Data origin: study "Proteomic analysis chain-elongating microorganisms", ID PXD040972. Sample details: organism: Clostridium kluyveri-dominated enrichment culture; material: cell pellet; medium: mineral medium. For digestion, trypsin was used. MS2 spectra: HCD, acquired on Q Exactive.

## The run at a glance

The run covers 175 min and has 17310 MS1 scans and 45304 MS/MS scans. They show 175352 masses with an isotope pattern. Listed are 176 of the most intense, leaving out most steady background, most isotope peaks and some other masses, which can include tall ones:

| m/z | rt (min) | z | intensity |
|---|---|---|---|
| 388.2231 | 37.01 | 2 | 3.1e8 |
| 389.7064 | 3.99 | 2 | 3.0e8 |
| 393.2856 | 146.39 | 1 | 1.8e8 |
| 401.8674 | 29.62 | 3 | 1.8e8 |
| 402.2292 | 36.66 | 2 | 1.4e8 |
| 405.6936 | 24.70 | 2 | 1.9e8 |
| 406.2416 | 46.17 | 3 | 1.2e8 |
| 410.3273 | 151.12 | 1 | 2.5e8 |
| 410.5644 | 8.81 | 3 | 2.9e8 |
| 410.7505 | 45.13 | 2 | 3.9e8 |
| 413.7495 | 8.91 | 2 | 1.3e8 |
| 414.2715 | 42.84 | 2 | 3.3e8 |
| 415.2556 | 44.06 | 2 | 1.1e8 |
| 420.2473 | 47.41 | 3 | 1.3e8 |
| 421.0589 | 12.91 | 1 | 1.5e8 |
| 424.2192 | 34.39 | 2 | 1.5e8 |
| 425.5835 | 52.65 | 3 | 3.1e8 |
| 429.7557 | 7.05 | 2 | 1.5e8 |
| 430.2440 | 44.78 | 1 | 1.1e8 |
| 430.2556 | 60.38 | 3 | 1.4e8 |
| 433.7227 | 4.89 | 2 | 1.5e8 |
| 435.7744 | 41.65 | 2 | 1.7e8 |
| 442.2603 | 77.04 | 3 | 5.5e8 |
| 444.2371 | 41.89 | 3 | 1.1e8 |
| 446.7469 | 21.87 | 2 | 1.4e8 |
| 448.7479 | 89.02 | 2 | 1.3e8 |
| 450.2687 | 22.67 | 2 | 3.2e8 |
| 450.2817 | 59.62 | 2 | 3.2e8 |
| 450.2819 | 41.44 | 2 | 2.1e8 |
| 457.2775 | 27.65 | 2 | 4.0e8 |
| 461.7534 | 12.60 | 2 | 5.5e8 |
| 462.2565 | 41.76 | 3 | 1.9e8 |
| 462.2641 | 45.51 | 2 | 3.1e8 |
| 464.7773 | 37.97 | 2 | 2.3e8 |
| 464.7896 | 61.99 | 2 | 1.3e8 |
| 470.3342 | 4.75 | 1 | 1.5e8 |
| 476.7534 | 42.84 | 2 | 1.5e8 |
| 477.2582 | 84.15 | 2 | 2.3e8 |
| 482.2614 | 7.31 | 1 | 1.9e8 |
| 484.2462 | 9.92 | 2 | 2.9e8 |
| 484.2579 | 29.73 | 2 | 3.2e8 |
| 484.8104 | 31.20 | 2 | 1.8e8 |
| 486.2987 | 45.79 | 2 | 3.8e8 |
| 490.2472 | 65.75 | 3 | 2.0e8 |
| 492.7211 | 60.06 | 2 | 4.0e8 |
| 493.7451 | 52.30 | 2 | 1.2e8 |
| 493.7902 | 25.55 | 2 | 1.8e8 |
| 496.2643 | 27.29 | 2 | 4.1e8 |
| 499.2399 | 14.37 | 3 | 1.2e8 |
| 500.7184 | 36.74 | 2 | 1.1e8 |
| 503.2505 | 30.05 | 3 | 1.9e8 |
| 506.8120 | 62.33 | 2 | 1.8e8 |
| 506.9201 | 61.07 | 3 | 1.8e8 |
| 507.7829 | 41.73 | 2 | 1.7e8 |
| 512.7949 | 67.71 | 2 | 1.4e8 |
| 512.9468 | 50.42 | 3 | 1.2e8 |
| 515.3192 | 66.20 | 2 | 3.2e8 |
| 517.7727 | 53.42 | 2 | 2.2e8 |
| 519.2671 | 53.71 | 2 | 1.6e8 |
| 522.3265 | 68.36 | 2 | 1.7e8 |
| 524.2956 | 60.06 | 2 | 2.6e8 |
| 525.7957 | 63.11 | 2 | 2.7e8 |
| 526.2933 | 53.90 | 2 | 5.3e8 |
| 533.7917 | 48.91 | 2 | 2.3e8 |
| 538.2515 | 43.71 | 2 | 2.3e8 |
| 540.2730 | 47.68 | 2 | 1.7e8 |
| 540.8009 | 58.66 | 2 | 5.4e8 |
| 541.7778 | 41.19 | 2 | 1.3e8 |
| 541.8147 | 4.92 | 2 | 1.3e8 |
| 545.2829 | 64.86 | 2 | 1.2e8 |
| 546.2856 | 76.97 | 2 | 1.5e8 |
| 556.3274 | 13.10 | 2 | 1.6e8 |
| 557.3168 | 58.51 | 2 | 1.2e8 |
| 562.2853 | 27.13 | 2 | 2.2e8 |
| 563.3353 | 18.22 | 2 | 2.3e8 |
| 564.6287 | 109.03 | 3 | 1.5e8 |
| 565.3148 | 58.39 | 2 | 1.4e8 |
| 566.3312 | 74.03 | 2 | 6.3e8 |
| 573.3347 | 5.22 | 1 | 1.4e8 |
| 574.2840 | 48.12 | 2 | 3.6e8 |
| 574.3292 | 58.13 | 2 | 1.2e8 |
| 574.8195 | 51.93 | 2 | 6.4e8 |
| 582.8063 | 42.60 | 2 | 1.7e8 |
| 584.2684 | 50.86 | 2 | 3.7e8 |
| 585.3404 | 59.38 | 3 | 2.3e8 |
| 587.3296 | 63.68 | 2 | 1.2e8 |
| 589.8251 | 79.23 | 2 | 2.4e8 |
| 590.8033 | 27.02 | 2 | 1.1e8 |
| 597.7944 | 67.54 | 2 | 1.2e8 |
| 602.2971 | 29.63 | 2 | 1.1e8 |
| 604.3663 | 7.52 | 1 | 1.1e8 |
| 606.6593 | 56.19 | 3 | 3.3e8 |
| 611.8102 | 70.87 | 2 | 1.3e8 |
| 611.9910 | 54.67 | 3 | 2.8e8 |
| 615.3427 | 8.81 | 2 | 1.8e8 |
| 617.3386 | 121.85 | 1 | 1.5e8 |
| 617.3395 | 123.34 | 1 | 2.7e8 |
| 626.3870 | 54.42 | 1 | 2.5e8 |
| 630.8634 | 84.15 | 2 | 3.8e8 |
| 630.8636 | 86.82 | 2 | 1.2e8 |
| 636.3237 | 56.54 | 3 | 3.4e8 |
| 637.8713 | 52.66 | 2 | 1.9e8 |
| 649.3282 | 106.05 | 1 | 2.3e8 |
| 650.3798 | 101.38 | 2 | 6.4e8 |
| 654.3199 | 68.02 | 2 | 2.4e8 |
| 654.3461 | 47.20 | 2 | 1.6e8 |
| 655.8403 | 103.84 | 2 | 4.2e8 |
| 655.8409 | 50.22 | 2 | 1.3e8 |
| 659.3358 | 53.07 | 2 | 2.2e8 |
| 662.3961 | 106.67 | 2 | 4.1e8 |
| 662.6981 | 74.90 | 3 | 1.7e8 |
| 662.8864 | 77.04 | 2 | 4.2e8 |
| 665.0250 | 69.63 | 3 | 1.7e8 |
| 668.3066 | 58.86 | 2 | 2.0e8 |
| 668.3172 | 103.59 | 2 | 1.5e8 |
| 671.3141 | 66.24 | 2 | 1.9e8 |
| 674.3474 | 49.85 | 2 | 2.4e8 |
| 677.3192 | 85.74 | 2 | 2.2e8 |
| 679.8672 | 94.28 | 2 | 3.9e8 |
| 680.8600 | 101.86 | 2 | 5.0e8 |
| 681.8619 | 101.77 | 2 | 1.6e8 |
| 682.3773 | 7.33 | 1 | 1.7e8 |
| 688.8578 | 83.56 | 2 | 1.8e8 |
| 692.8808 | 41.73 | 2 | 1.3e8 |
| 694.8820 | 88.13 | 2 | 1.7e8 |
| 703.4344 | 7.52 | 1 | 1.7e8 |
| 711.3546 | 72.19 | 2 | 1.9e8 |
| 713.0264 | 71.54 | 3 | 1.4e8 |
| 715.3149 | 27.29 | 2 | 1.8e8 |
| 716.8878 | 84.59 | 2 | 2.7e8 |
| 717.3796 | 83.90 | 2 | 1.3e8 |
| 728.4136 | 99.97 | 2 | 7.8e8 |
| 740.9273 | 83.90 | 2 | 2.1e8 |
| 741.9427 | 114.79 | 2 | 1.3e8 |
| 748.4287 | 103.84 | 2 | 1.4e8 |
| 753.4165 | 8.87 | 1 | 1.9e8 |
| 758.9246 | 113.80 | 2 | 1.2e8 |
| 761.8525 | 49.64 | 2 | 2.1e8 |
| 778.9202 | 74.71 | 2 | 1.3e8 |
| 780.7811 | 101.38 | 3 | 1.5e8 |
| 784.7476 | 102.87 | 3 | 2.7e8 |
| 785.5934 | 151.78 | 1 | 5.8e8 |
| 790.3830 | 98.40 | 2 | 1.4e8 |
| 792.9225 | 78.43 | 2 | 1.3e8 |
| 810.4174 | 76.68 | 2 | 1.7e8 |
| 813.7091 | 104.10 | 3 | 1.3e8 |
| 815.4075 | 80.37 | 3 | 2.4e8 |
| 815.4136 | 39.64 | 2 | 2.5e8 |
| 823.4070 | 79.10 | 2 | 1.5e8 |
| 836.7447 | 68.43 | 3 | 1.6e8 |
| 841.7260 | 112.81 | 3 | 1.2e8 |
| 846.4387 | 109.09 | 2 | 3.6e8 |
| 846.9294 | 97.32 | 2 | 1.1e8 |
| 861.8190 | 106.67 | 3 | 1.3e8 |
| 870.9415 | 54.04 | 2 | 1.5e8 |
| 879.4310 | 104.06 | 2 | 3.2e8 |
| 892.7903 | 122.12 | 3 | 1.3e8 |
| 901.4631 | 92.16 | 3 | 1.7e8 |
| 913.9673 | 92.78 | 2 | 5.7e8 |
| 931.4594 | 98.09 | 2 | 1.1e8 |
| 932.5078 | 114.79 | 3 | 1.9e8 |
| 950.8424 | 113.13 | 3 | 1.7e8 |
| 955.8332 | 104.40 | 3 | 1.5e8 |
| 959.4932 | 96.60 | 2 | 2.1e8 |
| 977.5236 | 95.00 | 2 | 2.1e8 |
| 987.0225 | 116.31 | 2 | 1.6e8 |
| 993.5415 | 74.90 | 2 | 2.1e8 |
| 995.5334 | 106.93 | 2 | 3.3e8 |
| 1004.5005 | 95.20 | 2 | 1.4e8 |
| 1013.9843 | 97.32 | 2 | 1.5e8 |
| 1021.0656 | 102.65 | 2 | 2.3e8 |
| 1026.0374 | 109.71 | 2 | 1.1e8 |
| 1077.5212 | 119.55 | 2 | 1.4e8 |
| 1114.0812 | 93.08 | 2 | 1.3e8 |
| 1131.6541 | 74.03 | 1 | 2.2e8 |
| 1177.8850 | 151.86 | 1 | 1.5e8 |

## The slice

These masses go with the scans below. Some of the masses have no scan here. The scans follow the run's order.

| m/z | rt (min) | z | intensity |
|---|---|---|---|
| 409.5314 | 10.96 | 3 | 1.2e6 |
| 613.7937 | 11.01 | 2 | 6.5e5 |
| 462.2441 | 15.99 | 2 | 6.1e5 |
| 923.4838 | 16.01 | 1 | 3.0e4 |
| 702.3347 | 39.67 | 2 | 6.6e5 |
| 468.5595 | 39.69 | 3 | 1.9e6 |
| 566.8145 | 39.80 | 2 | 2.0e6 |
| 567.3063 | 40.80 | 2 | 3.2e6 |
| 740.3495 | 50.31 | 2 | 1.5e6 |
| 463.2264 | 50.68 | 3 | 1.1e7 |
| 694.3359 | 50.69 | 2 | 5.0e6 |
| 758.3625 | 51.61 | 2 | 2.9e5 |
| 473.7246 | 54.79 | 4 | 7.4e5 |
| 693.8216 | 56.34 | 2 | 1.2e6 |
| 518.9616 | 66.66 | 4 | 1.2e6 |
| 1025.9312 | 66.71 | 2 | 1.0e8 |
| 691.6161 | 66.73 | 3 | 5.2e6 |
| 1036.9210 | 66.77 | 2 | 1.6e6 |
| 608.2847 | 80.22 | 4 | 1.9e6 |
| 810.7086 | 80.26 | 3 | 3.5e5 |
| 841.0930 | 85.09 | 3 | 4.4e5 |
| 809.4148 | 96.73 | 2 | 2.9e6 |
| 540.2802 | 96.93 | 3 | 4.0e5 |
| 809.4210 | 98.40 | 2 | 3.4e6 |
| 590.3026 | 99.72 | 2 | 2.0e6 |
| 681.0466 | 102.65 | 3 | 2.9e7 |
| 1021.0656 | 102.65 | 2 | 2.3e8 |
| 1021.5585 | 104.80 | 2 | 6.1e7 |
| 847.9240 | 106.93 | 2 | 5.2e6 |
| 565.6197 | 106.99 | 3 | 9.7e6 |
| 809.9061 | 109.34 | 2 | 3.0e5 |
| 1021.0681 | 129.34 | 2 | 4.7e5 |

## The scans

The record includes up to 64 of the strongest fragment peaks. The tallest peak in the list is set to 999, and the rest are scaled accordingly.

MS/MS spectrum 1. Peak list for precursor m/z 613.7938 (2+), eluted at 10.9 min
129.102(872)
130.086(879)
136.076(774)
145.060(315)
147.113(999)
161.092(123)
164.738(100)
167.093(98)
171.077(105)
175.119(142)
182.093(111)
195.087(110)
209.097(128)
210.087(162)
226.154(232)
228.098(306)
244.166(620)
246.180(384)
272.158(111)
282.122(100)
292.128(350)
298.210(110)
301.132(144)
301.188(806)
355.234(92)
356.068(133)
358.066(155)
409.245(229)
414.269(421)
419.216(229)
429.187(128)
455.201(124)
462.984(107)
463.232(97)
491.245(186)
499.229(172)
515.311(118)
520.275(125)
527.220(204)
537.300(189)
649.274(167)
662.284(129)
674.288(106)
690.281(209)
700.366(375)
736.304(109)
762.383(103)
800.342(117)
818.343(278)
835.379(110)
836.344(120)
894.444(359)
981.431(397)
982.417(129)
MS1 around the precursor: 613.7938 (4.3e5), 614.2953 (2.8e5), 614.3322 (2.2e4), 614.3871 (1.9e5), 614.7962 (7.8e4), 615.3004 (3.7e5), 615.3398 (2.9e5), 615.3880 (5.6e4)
Peptide: GSTSGHYQYVK
Reliability: 99%
Runners-up: none
Peak annotations:
* 147.113 = y1
* 246.180 = y2
* 409.245 = y3
* 537.300 = y4
* 700.366 = y5
* 419.216 = y6(2+)
* 894.444 = y7
* 491.245 = y8(2+)
* 145.060 = b2
* 527.220 = b6
* 690.281 = b7
* 818.343 = b8
* 129.102 = y1-18
* 130.086 = y1-17
* 520.275 = y4-17
* 228.098 = b3-18
* 800.342 = b8-18
* 499.229 = a6
* 662.284 = a7
* 167.093 = int(GH-28)
* 195.087 = int(GH)
* 282.122 = int(SGH)
* 292.128 = int(YQ)
* 429.187 = int(HYQ)
* 136.076 = immonium Y

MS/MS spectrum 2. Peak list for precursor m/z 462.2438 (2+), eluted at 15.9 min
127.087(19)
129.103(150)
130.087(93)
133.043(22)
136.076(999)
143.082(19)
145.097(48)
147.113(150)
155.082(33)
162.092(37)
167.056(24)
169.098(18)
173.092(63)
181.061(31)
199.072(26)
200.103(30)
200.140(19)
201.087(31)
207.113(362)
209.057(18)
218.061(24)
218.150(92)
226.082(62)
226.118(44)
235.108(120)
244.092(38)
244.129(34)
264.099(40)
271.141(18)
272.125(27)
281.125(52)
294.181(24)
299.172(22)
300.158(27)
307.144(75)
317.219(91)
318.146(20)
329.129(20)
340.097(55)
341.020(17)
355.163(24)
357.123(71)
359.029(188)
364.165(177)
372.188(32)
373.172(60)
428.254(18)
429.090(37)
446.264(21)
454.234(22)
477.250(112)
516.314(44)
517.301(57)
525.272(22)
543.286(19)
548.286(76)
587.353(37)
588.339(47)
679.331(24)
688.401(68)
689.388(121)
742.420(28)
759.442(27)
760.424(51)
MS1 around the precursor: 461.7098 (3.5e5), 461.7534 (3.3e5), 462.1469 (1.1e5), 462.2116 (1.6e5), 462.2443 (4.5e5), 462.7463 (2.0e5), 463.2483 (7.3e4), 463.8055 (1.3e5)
Peptide: YATAAQ[Deamidated]VAK
Reliability: 99%
Runners-up: none
Peak annotations:
* 147.113 = y1
* 218.150 = y2
* 317.219 = y3
* 446.264 = y4
* 517.301 = y5
* 588.339 = y6
* 689.388 = y7
* 760.424 = y8
* 235.108 = b2
* 129.103 = y1-18
* 130.087 = y1-17
* 200.140 = y2-18
* 428.254 = y4-18
* 742.420 = y8-18
* 318.146 = b3-18
* 207.113 = a2
* 143.082 = int(AA)
* 145.097 = int(AT-28)
* 155.082 = int(AT-18)
* 173.092 = int(AT)
* 201.087 = int(AQ[Deamidated])
* 226.118 = int(ATA-18)
* 244.129 = int(ATA)
* 272.125 = int(AAQ[Deamidated])
* 300.158 = int(AQ[Deamidated]V)
* 373.172 = int(TAAQ[Deamidated])
* 136.076 = immonium Y

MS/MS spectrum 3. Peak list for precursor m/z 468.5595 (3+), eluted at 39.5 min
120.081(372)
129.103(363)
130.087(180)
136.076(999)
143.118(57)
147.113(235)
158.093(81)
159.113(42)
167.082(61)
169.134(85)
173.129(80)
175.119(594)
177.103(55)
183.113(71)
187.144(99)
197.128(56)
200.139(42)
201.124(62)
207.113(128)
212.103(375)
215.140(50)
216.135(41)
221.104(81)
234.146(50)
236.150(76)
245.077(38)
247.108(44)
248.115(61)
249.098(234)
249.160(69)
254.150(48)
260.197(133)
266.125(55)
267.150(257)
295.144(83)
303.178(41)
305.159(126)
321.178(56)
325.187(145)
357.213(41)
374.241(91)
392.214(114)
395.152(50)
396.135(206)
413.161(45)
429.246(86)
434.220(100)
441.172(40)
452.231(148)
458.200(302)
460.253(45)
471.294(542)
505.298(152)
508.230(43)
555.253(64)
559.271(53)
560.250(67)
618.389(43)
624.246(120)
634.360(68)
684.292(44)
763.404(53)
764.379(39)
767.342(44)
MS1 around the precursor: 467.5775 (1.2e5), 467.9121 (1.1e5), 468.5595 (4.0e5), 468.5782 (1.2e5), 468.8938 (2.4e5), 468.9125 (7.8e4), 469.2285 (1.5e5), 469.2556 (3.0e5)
Peptide: QHM[Oxidation]LDEYPNLK
Reliability: 99%
Runners-up: none
Peak annotations:
* 147.113 = y1
* 260.197 = y2
* 374.241 = y3
* 471.294 = y4
* 236.150 = y4(2+)
* 634.360 = y5
* 763.404 = y6
* 266.125 = b2
* 413.161 = b3
* 129.103 = y1-18
* 130.087 = y1-17
* 357.213 = y3-17
* 248.115 = b2-18
* 249.098 = b2-17
* 395.152 = b3-18
* 396.135 = b3-17
* 508.230 = b4-18
* 624.246 = b5-17
* 325.187 = int(PNL)
* 136.076 = immonium Y

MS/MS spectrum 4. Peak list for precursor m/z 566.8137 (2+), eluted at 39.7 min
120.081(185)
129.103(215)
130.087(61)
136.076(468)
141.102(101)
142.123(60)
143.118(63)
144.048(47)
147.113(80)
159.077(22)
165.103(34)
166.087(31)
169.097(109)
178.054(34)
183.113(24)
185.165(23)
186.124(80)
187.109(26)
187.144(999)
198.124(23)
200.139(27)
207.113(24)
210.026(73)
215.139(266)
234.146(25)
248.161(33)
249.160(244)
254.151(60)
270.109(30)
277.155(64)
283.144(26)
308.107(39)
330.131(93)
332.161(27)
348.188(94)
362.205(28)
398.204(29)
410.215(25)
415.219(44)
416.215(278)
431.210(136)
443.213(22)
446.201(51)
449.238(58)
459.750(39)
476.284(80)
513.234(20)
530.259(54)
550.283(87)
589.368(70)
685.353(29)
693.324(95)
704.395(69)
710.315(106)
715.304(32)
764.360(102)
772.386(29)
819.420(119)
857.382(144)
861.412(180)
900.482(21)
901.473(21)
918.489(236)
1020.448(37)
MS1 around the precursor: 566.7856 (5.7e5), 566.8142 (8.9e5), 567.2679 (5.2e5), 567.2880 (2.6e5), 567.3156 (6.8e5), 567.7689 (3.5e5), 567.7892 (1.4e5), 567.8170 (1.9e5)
Peptide: TIVDDIKNSK
Reliability: 99%
Runners-up: none
Peak annotations:
* 147.113 = y1
* 234.146 = y2
* 348.188 = y3
* 476.284 = y4
* 589.368 = y5
* 704.395 = y6
* 819.420 = y7
* 410.215 = y7(2+)
* 918.489 = y8
* 459.750 = y8(2+)
* 215.139 = b2
* 129.103 = y1-18
* 130.087 = y1-17
* 900.482 = y8-18
* 187.144 = a2
* 330.131 = int(VDD)
* 443.213 = int(IVDD)
Looks chimeric with: LYFC[Carbamidomethyl]TSNTK [z=2] - y2 248.161, b2 277.155, y3 362.205, y4 449.238, y5 550.283, y6 710.315, y7 857.382, y8 1020.448

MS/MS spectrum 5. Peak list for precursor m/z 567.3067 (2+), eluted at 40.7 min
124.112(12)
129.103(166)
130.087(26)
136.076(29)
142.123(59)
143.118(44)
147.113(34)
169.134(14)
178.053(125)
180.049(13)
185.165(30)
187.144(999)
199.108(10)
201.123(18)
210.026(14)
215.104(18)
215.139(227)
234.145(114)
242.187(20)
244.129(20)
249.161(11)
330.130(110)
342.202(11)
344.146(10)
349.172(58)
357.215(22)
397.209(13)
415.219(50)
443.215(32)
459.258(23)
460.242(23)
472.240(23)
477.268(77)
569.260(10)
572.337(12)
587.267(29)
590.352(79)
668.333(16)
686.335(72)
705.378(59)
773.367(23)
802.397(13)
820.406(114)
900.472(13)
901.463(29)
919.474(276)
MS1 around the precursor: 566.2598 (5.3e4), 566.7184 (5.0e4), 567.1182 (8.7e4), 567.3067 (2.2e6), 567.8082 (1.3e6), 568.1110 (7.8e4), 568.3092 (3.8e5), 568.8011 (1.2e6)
Relative to scan 4, the neutral mass is about 0.99 Da heavier. Shared peaks include scan 4's b2, y1 and y2. Moved by the same mass: that scan's y3 to 349.172, y4 to 477.268, y5 to 590.352, y6 to 705.378, y7 to 820.406.
Peptide: TIVDDIKN[Deamidated]SK
Reliability: 99%
Runners-up: none
Peak annotations:
* 147.113 = y1
* 234.145 = y2
* 349.172 = y3
* 477.268 = y4
* 590.352 = y5
* 705.378 = y6
* 820.406 = y7
* 919.474 = y8
* 460.242 = y8(2+)
* 215.139 = b2
* 900.472 = b8
* 129.103 = y1-18
* 130.087 = y1-17
* 459.258 = y4-18
* 572.337 = y5-18
* 802.397 = y7-18
* 901.463 = y8-18
* 187.144 = a2
* 215.104 = int(VD)
* 242.187 = int(IK)
* 244.129 = int(KN[Deamidated])
* 330.130 = int(VDD)
* 344.146 = int(DDI)
* 357.215 = int(DIK)
* 443.215 = int(IVDD)
* 472.240 = int(DDIK)

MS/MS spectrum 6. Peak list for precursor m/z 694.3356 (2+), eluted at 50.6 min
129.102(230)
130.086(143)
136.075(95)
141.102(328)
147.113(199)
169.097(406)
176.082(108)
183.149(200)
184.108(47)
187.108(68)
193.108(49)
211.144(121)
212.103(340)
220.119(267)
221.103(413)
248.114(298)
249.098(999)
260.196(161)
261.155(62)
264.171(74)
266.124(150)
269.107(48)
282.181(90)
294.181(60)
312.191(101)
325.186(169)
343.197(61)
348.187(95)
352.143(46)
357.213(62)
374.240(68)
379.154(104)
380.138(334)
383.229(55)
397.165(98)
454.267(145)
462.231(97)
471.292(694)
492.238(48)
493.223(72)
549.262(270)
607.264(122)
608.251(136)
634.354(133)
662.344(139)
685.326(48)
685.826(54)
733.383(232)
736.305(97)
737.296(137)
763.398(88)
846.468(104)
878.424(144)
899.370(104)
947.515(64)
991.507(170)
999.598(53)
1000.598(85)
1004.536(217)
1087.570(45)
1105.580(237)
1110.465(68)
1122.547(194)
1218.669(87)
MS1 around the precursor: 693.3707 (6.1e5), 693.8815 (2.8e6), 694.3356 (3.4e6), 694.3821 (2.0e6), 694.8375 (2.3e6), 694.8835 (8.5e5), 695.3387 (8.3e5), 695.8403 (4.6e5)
Against scan 3, the neutral mass is about 16.00 Da lighter. Shared peaks include that scan's b2, y1, y2, y3, y4, y5 and y6. Moved by the same mass: that scan's b3 to 397.165.
Peptide: QHMLDEYPNLK
Reliability: 99%
Runners-up: none
Peak annotations:
* 147.113 = y1
* 260.196 = y2
* 374.240 = y3
* 471.292 = y4
* 634.354 = y5
* 763.398 = y6
* 878.424 = y7
* 991.507 = y8
* 1122.547 = y9
* 266.124 = b2
* 397.165 = b3
* 129.102 = y1-18
* 130.086 = y1-17
* 357.213 = y3-17
* 454.267 = y4-17
* 248.114 = b2-18
* 249.098 = b2-17
* 379.154 = b3-18
* 380.138 = b3-17
* 492.238 = b4-18
* 493.223 = b4-17
* 607.264 = b5-18
* 608.251 = b5-17
* 736.305 = b6-18
* 737.296 = b6-17
* 899.370 = b7-18
* 1110.465 = b9-18
* 685.326 = prec-18(2+)
* 685.826 = prec-17(2+)
* 184.108 = int(PN-28)
* 212.103 = int(PN)
* 269.107 = int(HM)
* 325.186 = int(PNL)
* 136.075 = immonium Y

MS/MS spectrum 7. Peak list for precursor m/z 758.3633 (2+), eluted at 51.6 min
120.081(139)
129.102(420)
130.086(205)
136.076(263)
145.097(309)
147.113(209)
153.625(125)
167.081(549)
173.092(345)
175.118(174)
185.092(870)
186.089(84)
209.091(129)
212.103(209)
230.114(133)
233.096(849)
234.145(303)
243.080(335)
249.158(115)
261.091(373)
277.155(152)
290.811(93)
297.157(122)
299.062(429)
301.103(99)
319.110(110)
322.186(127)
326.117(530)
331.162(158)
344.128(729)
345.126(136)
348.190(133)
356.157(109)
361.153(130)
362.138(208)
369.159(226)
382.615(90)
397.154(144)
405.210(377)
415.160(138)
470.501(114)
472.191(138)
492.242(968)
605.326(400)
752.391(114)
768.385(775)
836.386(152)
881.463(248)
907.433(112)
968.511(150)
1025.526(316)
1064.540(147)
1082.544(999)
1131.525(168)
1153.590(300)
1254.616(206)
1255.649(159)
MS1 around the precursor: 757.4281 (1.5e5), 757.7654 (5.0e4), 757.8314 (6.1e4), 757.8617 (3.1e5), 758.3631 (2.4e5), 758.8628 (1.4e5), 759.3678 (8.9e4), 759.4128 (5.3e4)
Peptide: EMTAGGSIYLSGNSK via the M+1 peak
Reliability: 99%
Runners-up: none
Peak annotations:
* 147.113 = y1
* 234.145 = y2
* 348.190 = y3
* 405.210 = y4
* 492.242 = y5
* 605.326 = y6
* 768.385 = y7
* 881.463 = y8
* 968.511 = y9
* 1025.526 = y10
* 1082.544 = y11
* 1153.590 = y12
* 1254.616 = y13
* 261.091 = b2
* 362.138 = b3
* 129.102 = y1-18
* 130.086 = y1-17
* 331.162 = y3-17
* 1064.540 = y11-18
* 243.080 = b2-18
* 344.128 = b3-18
* 415.160 = b4-18
* 472.191 = b5-18
* 233.096 = a2
* 145.097 = int(TA-28)
* 173.092 = int(TA)
* 186.089 = int(AGG)
* 212.103 = int(TAG-18)
* 230.114 = int(TAG)
* 249.158 = int(IY-28)
* 277.155 = int(IY)
* 361.153 = int(MTAG)
* 136.076 = immonium Y

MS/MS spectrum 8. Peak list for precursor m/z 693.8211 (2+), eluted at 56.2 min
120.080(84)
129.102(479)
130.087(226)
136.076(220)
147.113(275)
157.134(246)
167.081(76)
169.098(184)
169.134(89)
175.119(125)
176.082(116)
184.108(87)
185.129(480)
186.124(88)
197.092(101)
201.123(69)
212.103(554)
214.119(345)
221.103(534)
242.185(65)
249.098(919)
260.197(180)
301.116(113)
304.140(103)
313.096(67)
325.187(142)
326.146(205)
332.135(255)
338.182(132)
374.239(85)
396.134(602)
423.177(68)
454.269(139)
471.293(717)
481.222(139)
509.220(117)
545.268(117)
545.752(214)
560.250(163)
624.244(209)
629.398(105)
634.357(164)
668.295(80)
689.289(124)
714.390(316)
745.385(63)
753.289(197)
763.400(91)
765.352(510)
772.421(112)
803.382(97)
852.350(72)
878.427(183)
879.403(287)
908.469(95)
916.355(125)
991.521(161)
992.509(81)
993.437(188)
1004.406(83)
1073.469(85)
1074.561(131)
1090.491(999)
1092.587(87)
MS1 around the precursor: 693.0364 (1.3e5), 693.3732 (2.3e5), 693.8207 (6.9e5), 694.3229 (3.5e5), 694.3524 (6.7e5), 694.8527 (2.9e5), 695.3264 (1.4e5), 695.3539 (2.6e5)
Against scan 3, the neutral mass is about 17.03 Da lighter. Shared peaks include scan 3's y1, y2, y3, y4, y5 and y6. Moved by the same mass: scan 3's b2 to 249.098, b3 to 396.134.
Peptide: [Gln->pyro-Glu]-QHM[Oxidation]LDEYPNLK
Reliability: 99%
Runners-up: none
Peak annotations:
* 147.113 = y1
* 260.197 = y2
* 374.239 = y3
* 471.293 = y4
* 634.357 = y5
* 763.400 = y6
* 878.427 = y7
* 249.098 = b2
* 396.134 = b3
* 509.220 = b4
* 624.244 = b5
* 753.289 = b6
* 916.355 = b7
* 129.102 = y1-18
* 130.087 = y1-17
* 242.185 = y2-18
* 454.269 = y4-17
* 745.385 = y6-18
* 332.135 = b3-64
* 560.250 = b5-64
* 689.289 = b6-64
* 852.350 = b7-64
* 221.103 = a2
* 481.222 = a4
* 325.187 = int(PNL)
* 136.076 = immonium Y

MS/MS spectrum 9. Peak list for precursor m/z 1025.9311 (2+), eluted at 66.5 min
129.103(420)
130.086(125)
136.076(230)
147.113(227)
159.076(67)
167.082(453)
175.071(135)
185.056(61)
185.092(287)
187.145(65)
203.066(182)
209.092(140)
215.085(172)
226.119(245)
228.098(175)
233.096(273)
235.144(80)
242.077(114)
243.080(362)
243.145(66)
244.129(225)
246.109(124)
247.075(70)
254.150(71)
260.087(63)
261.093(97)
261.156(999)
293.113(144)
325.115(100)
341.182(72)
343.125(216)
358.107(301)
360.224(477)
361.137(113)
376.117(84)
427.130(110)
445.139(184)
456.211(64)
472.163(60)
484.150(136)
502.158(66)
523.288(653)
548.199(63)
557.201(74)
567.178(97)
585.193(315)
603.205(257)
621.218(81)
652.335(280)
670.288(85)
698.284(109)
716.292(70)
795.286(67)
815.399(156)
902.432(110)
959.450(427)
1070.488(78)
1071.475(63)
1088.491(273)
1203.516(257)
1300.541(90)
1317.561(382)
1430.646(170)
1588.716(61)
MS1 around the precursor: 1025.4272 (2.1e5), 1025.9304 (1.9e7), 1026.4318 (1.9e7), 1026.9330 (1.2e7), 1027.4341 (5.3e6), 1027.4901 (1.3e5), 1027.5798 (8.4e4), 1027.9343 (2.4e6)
Peptide: EMDSGTLNDEGSYEYVNK
Reliability: 99%
Runners-up: none
Peak annotations:
* 147.113 = y1
* 261.156 = y2
* 360.224 = y3
* 523.288 = y4
* 652.335 = y5
* 815.399 = y6
* 902.432 = y7
* 959.450 = y8
* 1088.491 = y9
* 1203.516 = y10
* 1317.561 = y11
* 1430.646 = y12
* 1588.716 = y14
* 261.093 = b2
* 376.117 = b3
* 621.218 = b6
* 129.103 = y1-18
* 130.086 = y1-17
* 243.145 = y2-18
* 244.129 = y2-17
* 1070.488 = y9-18
* 1300.541 = y11-17
* 243.080 = b2-18
* 358.107 = b3-18
* 445.139 = b4-18
* 502.158 = b5-18
* 603.205 = b6-18
* 716.292 = b7-18
* 233.096 = a2
* 159.076 = int(GT)
* 175.071 = int(DS-28)
* 185.056 = int(DS-18)
* 203.066 = int(DS)
* 228.098 = int(SGT-18)
* 242.077 = int(DSG-18)
* 246.109 = int(SGT)
* 247.075 = int(MD)
* 260.087 = int(DSG)
* 293.113 = int(YE)
* 361.137 = int(DSGT)
* 136.076 = immonium Y

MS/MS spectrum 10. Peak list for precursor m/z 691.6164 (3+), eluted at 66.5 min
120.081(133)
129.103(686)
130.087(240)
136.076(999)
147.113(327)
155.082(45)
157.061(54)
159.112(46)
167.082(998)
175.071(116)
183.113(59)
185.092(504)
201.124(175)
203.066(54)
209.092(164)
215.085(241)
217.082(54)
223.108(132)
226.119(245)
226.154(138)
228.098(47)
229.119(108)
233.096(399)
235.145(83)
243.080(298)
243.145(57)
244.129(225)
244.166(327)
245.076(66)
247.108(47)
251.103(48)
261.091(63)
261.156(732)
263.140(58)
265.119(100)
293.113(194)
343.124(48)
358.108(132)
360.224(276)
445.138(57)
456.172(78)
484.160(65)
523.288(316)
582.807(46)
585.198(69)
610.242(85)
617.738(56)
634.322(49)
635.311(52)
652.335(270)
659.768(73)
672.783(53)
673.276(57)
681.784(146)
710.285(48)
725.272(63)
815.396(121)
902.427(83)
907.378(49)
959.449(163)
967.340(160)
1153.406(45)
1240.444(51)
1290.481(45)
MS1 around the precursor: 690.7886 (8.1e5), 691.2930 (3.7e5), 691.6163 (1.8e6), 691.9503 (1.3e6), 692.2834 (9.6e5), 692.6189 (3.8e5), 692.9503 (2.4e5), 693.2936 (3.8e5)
Compared with scan 9, the neutral mass is about 21.98 Da heavier. Recurring here: that scan's y1, y2, y3, y4, y5, y6, y7 and y8.
Peptide: EMDSGTLNDEGSYEYVNK, carrying a sodium ion in place of a proton (+21.982 Da) at an undetermined site
Reliability: 90%
Runners-up: none
Peak annotations:
* 147.113 = y1
* 261.156 = y2
* 360.224 = y3
* 523.288 = y4
* 652.335 = y5
* 815.396 = y6
* 902.427 = y7
* 959.449 = y8
* 261.091 = b2
* 129.103 = y1-18
* 130.087 = y1-17
* 243.145 = y2-18
* 244.129 = y2-17
* 634.322 = y5-18
* 635.311 = y5-17
* 243.080 = b2-18
* 358.108 = b3-18
* 445.138 = b4-18
* 967.340 = b9-18
* 1153.406 = b11-18
* 1240.444 = b12-18
* 233.096 = a2
* 175.071 = int(DS-28)
* 203.066 = int(DS)
* 223.108 = int(SY-28)
* 235.145 = int(YV-28)
* 251.103 = int(SY)
* 263.140 = int(YV)
* 265.119 = int(YE-28)
* 293.113 = int(YE)
* 136.076 = immonium Y

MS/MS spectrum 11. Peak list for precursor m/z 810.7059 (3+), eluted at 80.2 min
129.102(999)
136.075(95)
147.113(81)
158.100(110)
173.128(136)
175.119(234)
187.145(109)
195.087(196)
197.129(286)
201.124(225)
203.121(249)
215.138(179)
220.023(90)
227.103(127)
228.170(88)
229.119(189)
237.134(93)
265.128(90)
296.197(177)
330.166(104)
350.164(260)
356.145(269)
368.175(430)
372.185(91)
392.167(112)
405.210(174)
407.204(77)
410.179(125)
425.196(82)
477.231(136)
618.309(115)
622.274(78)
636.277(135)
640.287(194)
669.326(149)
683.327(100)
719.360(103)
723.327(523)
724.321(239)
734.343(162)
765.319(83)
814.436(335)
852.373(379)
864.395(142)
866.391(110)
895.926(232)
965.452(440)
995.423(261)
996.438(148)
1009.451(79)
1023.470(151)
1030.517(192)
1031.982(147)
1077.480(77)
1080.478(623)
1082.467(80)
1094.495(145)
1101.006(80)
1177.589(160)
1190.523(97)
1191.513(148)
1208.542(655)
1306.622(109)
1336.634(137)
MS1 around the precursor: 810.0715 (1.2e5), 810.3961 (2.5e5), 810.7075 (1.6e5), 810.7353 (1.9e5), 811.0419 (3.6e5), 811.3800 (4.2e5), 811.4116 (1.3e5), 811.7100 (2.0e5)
Peptide: MVHGNTPEEVKQDLEGMQTMR
Reliability: 99%
Runners-up: none
Peak annotations:
* 175.119 = y1
* 407.204 = y3
* 723.327 = y6
* 852.373 = y7
* 965.452 = y8
* 1080.478 = y9
* 1208.542 = y10
* 1336.634 = y11
* 895.926 = y15(2+)
* 1031.982 = y18(2+)
* 368.175 = b3
* 425.196 = b4
* 640.287 = b6
* 866.391 = b8
* 995.423 = b9
* 1094.495 = b10
* 1190.523 = y10-18
* 1191.513 = y10-17
* 1023.470 = y18-17(2+)
* 350.164 = b3-18
* 622.274 = b6-18
* 203.121 = a2
* 195.087 = int(HG)
* 201.124 = int(EV-28)
* 227.103 = int(PE)
* 228.170 = int(VK)
* 229.119 = int(EV)
* 237.134 = int(VH)
* 356.145 = int(PEE)
* 372.185 = int(KQD)
* 410.179 = int(HGNT)

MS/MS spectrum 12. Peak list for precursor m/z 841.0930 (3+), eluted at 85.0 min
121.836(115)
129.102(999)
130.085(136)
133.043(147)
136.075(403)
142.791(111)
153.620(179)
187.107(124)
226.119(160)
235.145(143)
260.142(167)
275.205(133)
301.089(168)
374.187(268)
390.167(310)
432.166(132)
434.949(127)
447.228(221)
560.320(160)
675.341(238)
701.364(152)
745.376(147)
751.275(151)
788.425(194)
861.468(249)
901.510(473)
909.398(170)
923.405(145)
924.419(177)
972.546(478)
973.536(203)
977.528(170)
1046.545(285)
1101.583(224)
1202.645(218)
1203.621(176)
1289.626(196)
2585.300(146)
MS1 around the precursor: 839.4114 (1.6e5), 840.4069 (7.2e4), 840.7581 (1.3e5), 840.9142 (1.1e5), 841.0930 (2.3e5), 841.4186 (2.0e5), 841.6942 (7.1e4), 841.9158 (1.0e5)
Peptide: MKNPYEILEINENASQEEIKK via the M+1 peak
Reliability: 90%
Runners-up: none
Peak annotations:
* 275.205 = y2
* 861.468 = y7
* 1046.545 = y9
* 1289.626 = y11
* 260.142 = b2
* 374.187 = b3
* 129.102 = y1-18
* 130.085 = y1-17
* 390.167 = int(PYE)
* 745.376 = int(PYEILE)
* 136.075 = immonium Y

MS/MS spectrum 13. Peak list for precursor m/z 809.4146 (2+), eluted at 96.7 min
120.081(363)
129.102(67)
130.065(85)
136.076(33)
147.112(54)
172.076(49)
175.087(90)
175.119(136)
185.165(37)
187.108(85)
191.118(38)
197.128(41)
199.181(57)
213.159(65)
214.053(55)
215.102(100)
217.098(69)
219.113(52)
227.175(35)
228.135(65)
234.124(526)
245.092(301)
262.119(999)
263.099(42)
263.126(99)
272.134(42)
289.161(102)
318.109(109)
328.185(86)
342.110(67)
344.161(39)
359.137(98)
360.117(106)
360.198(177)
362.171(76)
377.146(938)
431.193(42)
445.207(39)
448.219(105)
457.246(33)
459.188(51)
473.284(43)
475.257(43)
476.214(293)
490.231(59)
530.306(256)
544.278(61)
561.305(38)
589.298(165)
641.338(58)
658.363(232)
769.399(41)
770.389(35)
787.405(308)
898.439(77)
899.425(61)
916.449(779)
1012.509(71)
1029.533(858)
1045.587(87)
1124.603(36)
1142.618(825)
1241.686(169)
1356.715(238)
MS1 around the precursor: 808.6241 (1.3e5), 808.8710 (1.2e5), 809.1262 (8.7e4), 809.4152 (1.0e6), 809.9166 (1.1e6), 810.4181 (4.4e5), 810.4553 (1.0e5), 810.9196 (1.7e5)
Peptide: NFDVLIEEQGLANR
Reliability: 99%
Runners-up: none
Peak annotations:
* 175.119 = y1
* 289.161 = y2
* 360.198 = y3
* 473.284 = y4
* 530.306 = y5
* 658.363 = y6
* 787.405 = y7
* 916.449 = y8
* 1029.533 = y9
* 1142.618 = y10
* 1241.686 = y11
* 1356.715 = y12
* 262.119 = b2
* 377.146 = b3
* 476.214 = b4
* 589.298 = b5
* 272.134 = y2-17
* 641.338 = y6-17
* 769.399 = y7-18
* 898.439 = y8-18
* 899.425 = y8-17
* 1012.509 = y9-17
* 1124.603 = y10-18
* 245.092 = b2-17
* 359.137 = b3-18
* 360.117 = b3-17
* 459.188 = b4-17
* 234.124 = a2
* 448.219 = a4
* 561.305 = a5
* 185.165 = int(VL-28)
* 187.108 = int(DV-28)
* 199.181 = int(LI-28)
* 213.159 = int(VL)
* 215.102 = int(DV)
* 227.175 = int(LI)
* 328.185 = int(DVL)
* 362.171 = int(FDV)
* 475.257 = int(FDVL)
* 120.081 = immonium F

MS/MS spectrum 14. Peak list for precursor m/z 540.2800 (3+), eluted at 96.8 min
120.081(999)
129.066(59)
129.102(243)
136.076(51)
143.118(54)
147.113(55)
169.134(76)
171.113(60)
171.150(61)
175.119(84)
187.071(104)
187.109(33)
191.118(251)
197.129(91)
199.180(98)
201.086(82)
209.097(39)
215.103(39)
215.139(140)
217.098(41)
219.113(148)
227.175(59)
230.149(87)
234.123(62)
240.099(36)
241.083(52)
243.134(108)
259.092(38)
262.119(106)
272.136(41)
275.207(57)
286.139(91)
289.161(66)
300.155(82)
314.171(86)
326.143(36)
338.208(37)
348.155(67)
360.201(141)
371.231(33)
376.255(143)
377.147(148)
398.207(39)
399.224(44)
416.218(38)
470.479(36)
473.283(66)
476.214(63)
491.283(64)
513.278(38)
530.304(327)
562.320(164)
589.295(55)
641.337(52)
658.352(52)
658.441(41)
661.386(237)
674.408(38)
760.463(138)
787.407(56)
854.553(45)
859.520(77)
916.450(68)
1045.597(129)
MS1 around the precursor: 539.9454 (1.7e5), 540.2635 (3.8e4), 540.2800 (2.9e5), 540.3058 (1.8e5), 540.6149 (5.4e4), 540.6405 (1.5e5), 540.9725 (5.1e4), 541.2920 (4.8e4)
Peptide: NFDVLIEEQGLANR via the M+1 peak
Reliability: 99%
Runners-up: none
Peak annotations:
* 175.119 = y1
* 289.161 = y2
* 360.201 = y3
* 473.283 = y4
* 530.304 = y5
* 787.407 = y7
* 916.450 = y8
* 262.119 = b2
* 377.147 = b3
* 476.214 = b4
* 589.295 = b5
* 272.136 = y2-17
* 513.278 = y5-17
* 641.337 = y6-17
* 234.123 = a2
* 120.081 = immonium F

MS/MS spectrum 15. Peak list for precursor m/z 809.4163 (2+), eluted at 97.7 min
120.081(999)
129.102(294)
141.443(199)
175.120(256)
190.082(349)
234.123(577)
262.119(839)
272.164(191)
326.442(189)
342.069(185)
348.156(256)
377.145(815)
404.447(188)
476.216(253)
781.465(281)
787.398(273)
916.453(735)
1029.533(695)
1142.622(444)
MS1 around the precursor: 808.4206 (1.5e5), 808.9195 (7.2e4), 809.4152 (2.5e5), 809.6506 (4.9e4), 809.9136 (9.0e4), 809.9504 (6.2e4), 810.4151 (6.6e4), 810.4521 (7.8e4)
Same precursor as scan 13. Shared peaks include scan 13's b2, b3, b4, y1, y7, y8, y9 and y10.
Peptide: NFDVLIEEQGLANR
Reliability: 99%
Runners-up: none
Peak annotations:
* 175.120 = y1
* 787.398 = y7
* 916.453 = y8
* 1029.533 = y9
* 1142.622 = y10
* 262.119 = b2
* 377.145 = b3
* 476.216 = b4
* 234.123 = a2
* 120.081 = immonium F

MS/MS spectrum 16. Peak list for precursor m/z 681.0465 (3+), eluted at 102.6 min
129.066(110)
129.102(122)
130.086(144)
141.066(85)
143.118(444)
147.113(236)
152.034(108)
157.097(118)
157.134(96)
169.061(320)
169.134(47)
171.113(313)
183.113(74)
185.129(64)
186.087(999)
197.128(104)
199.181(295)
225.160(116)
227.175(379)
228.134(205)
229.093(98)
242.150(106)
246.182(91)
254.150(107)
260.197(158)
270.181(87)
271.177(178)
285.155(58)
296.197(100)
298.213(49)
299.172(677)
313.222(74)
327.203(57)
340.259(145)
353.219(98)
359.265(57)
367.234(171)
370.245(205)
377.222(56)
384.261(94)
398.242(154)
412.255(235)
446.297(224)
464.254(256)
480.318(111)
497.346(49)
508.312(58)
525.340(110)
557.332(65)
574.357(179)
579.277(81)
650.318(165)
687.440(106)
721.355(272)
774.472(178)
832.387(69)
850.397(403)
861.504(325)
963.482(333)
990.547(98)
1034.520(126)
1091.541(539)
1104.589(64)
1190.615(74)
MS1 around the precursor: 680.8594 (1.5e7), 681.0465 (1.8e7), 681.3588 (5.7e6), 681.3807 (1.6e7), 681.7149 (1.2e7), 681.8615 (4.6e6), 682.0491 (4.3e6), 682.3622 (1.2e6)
Peptide: GQILLLANNNESSIQSVIK
Reliability: 99%
Runners-up: none
Peak annotations:
* 147.113 = y1
* 260.197 = y2
* 359.265 = y3
* 446.297 = y4
* 574.357 = y5
* 687.440 = y6
* 774.472 = y7
* 861.504 = y8
* 990.547 = y9
* 1104.589 = y10
* 186.087 = b2
* 299.172 = b3
* 412.255 = b4
* 525.340 = b5
* 129.102 = y1-18
* 130.086 = y1-17
* 557.332 = y5-17
* 169.061 = b2-17
* 508.312 = b5-17
* 271.177 = a3
* 384.261 = a4
* 497.346 = a5
* 298.213 = int(LLA)
* 340.259 = int(ILL)
Looks chimeric with: GLVGAIEAADSMVK [z=2] - b2 171.113, y2 246.182, b3 270.181, b4 327.203, y3 377.222, b5 398.242, y4 464.254, y5 579.277, y6 650.318, y7 721.355, y8 850.397, y9 963.482, y10 1034.520, y11 1091.541, y12 1190.615

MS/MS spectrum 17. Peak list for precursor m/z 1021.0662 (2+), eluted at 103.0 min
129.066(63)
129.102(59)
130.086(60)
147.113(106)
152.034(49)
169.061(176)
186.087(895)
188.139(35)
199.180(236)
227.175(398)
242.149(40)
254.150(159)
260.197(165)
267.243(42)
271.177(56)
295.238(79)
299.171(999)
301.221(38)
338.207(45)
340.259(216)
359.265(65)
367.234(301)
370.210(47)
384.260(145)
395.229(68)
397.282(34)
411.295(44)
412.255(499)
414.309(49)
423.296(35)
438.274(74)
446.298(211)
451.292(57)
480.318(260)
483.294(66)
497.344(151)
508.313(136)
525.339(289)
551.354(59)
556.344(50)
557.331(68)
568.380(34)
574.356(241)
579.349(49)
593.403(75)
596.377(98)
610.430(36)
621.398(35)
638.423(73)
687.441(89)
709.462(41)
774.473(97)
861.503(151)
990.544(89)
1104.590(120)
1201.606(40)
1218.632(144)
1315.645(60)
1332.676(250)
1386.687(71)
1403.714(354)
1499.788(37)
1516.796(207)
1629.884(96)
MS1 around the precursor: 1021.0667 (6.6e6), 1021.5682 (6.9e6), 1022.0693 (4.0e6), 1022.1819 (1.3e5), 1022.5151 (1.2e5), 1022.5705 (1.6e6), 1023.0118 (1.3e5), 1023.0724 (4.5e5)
The same neutral mass as scan 16, at another charge and at about the same time. Shared peaks include scan 16's y3, y4, y5, y6, y7, y8, y9 and y10.
Peptide: GQILLLANNNESSIQSVIK
Reliability: 99%
Runners-up: none
Peak annotations:
* 147.113 = y1
* 260.197 = y2
* 359.265 = y3
* 446.298 = y4
* 574.356 = y5
* 687.441 = y6
* 774.473 = y7
* 861.503 = y8
* 990.544 = y9
* 1104.590 = y10
* 1218.632 = y11
* 1332.676 = y12
* 1403.714 = y13
* 1516.796 = y14
* 1629.884 = y15
* 186.087 = b2
* 299.171 = b3
* 412.255 = b4
* 525.339 = b5
* 638.423 = b6
* 709.462 = b7
* 129.102 = y1-18
* 130.086 = y1-17
* 556.344 = y5-18
* 557.331 = y5-17
* 1201.606 = y11-17
* 1315.645 = y12-17
* 1386.687 = y13-17
* 169.061 = b2-17
* 395.229 = b4-17
* 508.313 = b5-17
* 621.398 = b6-17
* 271.177 = a3
* 384.260 = a4
* 497.344 = a5
* 610.430 = a6
* 199.180 = int(IL-28)
* 227.175 = int(IL)
* 242.149 = int(QI)
* 340.259 = int(ILL)
* 411.295 = int(LLLA)

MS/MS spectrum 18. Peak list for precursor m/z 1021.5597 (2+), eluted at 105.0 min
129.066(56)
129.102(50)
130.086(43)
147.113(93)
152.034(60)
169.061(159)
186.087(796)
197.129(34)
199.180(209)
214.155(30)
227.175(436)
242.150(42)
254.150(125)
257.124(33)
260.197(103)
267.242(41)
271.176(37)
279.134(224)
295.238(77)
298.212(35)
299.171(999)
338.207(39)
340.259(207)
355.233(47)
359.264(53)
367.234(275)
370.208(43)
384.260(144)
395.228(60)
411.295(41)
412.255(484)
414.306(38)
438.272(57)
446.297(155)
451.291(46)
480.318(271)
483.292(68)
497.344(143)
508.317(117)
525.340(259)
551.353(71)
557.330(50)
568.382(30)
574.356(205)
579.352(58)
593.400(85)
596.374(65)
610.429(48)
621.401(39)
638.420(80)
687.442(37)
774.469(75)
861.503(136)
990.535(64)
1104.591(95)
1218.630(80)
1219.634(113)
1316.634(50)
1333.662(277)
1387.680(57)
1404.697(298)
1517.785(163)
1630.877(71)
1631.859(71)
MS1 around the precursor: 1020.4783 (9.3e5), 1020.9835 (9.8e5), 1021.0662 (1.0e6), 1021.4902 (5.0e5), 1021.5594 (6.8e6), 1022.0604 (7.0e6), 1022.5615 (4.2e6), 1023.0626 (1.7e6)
Compared with scan 17, the neutral mass is about 0.99 Da heavier. Recurring here: scan 17's y3, y4, y5, y6, y7, y8, y10 and y11. Moved by the same mass: that scan's y12 to 1333.662, y13 to 1404.697, y14 to 1517.785, y15 to 1630.877.
Peptide: GQILLLAN[Deamidated]NNESSIQSVIK
Reliability: 60%
Runners-up: GQILLLANN[Deamidated]NESSIQSVIK, probability 35%
Positional isomers that this scan does not fully resolve.
Peak annotations (first sequence):
* 147.113 = y1
* 260.197 = y2
* 359.264 = y3
* 446.297 = y4
* 574.356 = y5
* 687.442 = y6
* 774.469 = y7
* 861.503 = y8
* 1104.591 = y10
* 1218.630 = y11
* 1333.662 = y12
* 1404.697 = y13
* 1517.785 = y14
* 1630.877 = y15
* 186.087 = b2
* 299.171 = b3
* 412.255 = b4
* 525.340 = b5
* 638.420 = b6
* 129.102 = y1-18
* 130.086 = y1-17
* 557.330 = y5-17
* 1316.634 = y12-17
* 1387.680 = y13-17
* 169.061 = b2-17
* 395.228 = b4-17
* 508.317 = b5-17
* 621.401 = b6-17
* 271.176 = a3
* 384.260 = a4
* 497.344 = a5
* 610.429 = a6
* 199.180 = int(IL-28)
* 214.155 = int(QI-28)
* 227.175 = int(IL)
* 242.150 = int(QI)
* 298.212 = int(LLA)
* 340.259 = int(ILL)
* 355.233 = int(QIL)
* 411.295 = int(LLLA)
* 1219.634 = y11 13C

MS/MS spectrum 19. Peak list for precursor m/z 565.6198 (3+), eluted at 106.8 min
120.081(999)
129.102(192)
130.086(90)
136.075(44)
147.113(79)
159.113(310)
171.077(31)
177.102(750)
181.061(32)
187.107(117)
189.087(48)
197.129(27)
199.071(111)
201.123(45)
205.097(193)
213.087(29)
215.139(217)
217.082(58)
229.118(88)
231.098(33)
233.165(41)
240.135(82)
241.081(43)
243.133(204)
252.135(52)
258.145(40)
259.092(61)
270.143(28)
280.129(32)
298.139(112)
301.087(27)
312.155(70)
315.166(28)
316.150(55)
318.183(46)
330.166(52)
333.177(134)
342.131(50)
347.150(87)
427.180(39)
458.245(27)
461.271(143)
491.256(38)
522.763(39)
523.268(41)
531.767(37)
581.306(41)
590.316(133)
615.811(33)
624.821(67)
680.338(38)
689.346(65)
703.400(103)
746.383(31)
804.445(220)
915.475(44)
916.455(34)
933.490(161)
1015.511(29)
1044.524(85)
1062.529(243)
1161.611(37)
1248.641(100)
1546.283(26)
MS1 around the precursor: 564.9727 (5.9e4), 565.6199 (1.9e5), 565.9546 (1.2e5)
Peptide: GFIESVEETLEKGEK
Reliability: 99%
Runners-up: none
Peak annotations:
* 147.113 = y1
* 333.177 = y3
* 461.271 = y4
* 590.316 = y5
* 703.400 = y6
* 804.445 = y7
* 933.490 = y8
* 1062.529 = y9
* 531.767 = y9(2+)
* 1161.611 = y10
* 581.306 = y10(2+)
* 1248.641 = y11
* 624.821 = y11(2+)
* 689.346 = y12(2+)
* 205.097 = b2
* 318.183 = b3
* 129.102 = y1-18
* 130.086 = y1-17
* 258.145 = y2-18
* 315.166 = y3-18
* 316.150 = y3-17
* 915.475 = y8-18
* 916.455 = y8-17
* 458.245 = y8-18(2+)
* 1044.524 = y9-18
* 522.763 = y9-18(2+)
* 615.811 = y11-18(2+)
* 680.338 = y12-18(2+)
* 177.102 = a2
* 159.113 = int(SV-28)
* 187.107 = int(SV)
* 189.087 = int(ES-28)
* 197.129 = int(TL-18)
* 199.071 = int(ES-18)
* 201.123 = int(VE-28)
* 213.087 = int(ET-18)
* 215.139 = int(TL)
* 217.082 = int(ES)
* 229.118 = int(VE)
* 231.098 = int(ET)
* 241.081 = int(EE-18)
* 243.133 = int(IE)
* 259.092 = int(EE)
* 312.155 = int(IES-18)
* 330.166 = int(IES)
* 120.081 = immonium F
* 523.268 = y9-18(2+) 13C

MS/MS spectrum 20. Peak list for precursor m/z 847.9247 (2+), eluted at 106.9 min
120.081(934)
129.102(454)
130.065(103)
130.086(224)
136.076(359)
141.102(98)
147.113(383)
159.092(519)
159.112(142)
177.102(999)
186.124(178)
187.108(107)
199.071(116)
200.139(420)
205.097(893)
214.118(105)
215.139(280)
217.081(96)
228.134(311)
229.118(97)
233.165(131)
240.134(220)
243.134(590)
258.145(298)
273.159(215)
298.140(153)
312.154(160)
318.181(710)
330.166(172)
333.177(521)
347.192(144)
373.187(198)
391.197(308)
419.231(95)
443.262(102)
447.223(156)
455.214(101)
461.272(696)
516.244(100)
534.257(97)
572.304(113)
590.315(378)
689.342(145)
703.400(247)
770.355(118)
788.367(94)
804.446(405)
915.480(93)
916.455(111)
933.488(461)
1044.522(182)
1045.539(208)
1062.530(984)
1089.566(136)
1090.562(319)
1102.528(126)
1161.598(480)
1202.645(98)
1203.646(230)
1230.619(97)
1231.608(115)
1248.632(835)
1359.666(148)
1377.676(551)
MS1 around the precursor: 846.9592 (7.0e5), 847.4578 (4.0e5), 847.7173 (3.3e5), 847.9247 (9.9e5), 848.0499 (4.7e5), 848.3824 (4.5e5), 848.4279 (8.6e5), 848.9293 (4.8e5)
Same neutral mass as scan 19, at another charge and at about the same time. Recurring here: that scan's y5, y6, y7, y8, y9, y10, y11 and y12(2+).
Peptide: GFIESVEETLEKGEK
Reliability: 99%
Runners-up: none
Peak annotations:
* 147.113 = y1
* 333.177 = y3
* 461.272 = y4
* 590.315 = y5
* 703.400 = y6
* 804.446 = y7
* 933.488 = y8
* 1062.530 = y9
* 1161.598 = y10
* 1248.632 = y11
* 1377.676 = y12
* 689.342 = y12(2+)
* 205.097 = b2
* 318.181 = b3
* 447.223 = b4
* 534.257 = b5
* 129.102 = y1-18
* 130.086 = y1-17
* 258.145 = y2-18
* 443.262 = y4-18
* 572.304 = y5-18
* 915.480 = y8-18
* 916.455 = y8-17
* 1044.522 = y9-18
* 1230.619 = y11-18
* 1231.608 = y11-17
* 1359.666 = y12-18
* 516.244 = b5-18
* 177.102 = a2
* 419.231 = a4
* 159.112 = int(SV-28)
* 186.124 = int(KG)
* 187.108 = int(SV)
* 199.071 = int(ES-18)
* 215.139 = int(TL)
* 217.081 = int(ES)
* 229.118 = int(VE)
* 243.134 = int(IE)
* 312.154 = int(IES-18)
* 330.166 = int(IES)
* 120.081 = immonium F

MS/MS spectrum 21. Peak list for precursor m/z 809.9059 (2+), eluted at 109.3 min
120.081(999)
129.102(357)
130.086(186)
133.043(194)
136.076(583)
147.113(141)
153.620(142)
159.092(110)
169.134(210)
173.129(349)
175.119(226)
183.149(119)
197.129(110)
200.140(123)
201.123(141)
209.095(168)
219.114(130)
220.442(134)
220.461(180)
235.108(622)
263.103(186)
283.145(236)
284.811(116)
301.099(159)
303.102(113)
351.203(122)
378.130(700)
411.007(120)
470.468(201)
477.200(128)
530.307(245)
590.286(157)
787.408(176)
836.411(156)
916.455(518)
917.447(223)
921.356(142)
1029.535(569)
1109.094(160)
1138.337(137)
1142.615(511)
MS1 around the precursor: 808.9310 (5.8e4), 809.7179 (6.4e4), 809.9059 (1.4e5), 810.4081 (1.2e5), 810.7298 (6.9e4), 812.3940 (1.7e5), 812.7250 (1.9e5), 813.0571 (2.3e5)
Compared with scan 15, this peptide measures about 0.98 Da heavier. The peaks in common include scan 15's y1, y7, y8, y9 and y10. Shifted by that mass: scan 15's b2 to 263.103, b3 to 378.130, b4 to 477.200.
Peptide: N[Deamidated]FDVLIEEQGLANR
Reliability: 98%
Runners-up: none
Peak annotations:
* 175.119 = y1
* 530.307 = y5
* 787.408 = y7
* 916.455 = y8
* 1029.535 = y9
* 1142.615 = y10
* 263.103 = b2
* 378.130 = b3
* 477.200 = b4
* 590.286 = b5
* 235.108 = a2
* 120.081 = immonium F

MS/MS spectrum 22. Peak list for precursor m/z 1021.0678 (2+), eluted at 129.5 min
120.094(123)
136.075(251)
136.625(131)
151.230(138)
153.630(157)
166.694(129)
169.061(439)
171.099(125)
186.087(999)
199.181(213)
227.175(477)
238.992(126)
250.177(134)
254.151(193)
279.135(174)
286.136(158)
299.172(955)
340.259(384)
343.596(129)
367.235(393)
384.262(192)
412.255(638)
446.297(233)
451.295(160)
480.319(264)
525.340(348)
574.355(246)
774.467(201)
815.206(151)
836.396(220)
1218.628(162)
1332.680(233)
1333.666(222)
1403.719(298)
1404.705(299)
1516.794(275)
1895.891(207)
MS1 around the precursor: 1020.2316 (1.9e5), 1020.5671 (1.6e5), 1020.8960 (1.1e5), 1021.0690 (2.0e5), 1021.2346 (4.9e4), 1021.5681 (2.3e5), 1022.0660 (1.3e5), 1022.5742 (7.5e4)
The same precursor as scan 17, but 27 min later. Recurring here: scan 17's b5, y4, y5, y7, y11, y12, y13 and y14.
Peptide: GQILLLANNNESSIQSVIK
Reliability: 99%
Runners-up: none
Peak annotations:
* 446.297 = y4
* 574.355 = y5
* 774.467 = y7
* 1218.628 = y11
* 1332.680 = y12
* 1403.719 = y13
* 1516.794 = y14
* 186.087 = b2
* 299.172 = b3
* 412.255 = b4
* 525.340 = b5
* 169.061 = b2-17
* 384.262 = a4
* 199.181 = int(IL-28)
* 227.175 = int(IL)
* 340.259 = int(ILL)

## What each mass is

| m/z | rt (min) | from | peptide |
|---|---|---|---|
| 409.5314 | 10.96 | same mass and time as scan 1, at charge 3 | GSTSGHYQYVK |
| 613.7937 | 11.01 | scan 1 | GSTSGHYQYVK |
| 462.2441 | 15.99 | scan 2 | YATAAQ[Deamidated]VAK |
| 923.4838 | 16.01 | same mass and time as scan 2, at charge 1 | YATAAQ[Deamidated]VAK |
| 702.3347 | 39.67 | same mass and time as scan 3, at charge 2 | QHM[Oxidation]LDEYPNLK |
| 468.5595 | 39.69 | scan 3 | QHM[Oxidation]LDEYPNLK |
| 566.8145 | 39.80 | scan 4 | TIVDDIKNSK |
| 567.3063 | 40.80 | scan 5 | TIVDDIKN[Deamidated]SK |
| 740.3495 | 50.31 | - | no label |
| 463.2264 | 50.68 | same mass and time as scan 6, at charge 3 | QHMLDEYPNLK |
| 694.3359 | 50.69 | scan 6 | QHMLDEYPNLK |
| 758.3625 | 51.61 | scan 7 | EMTAGGSIYLSGNSK via the M+1 peak |
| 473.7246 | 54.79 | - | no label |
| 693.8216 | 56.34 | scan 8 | [Gln->pyro-Glu]-QHM[Oxidation]LDEYPNLK |
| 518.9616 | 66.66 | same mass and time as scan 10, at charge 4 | EMDSGTLNDEGSYEYVNK, carrying a sodium ion in place of a proton (+21.982 Da) at an undetermined site |
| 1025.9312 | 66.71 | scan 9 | EMDSGTLNDEGSYEYVNK |
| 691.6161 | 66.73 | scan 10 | EMDSGTLNDEGSYEYVNK with a sodium ion in place of a proton (+21.982 Da) (unlocalised) |
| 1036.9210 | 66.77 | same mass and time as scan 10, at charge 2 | EMDSGTLNDEGSYEYVNK and a sodium ion in place of a proton (+21.982 Da), position not fixed by the fragments |
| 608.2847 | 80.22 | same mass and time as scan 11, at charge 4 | MVHGNTPEEVKQDLEGMQTMR |
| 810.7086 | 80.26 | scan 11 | MVHGNTPEEVKQDLEGMQTMR |
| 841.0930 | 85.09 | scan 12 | MKNPYEILEINENASQEEIKK via the M+1 peak |
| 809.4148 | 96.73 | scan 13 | NFDVLIEEQGLANR |
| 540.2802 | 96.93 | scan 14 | NFDVLIEEQGLANR via the M+1 peak |
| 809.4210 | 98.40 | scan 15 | NFDVLIEEQGLANR |
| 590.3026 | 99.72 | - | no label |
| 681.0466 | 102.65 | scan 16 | GQILLLANNNESSIQSVIK |
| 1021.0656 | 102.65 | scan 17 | GQILLLANNNESSIQSVIK |
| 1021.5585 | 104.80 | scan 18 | GQILLLAN[Deamidated]NNESSIQSVIK (site uncertain) |
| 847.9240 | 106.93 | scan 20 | GFIESVEETLEKGEK |
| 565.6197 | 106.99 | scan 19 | GFIESVEETLEKGEK |
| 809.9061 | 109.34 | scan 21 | N[Deamidated]FDVLIEEQGLANR |
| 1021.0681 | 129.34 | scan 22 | GQILLLANNNESSIQSVIK |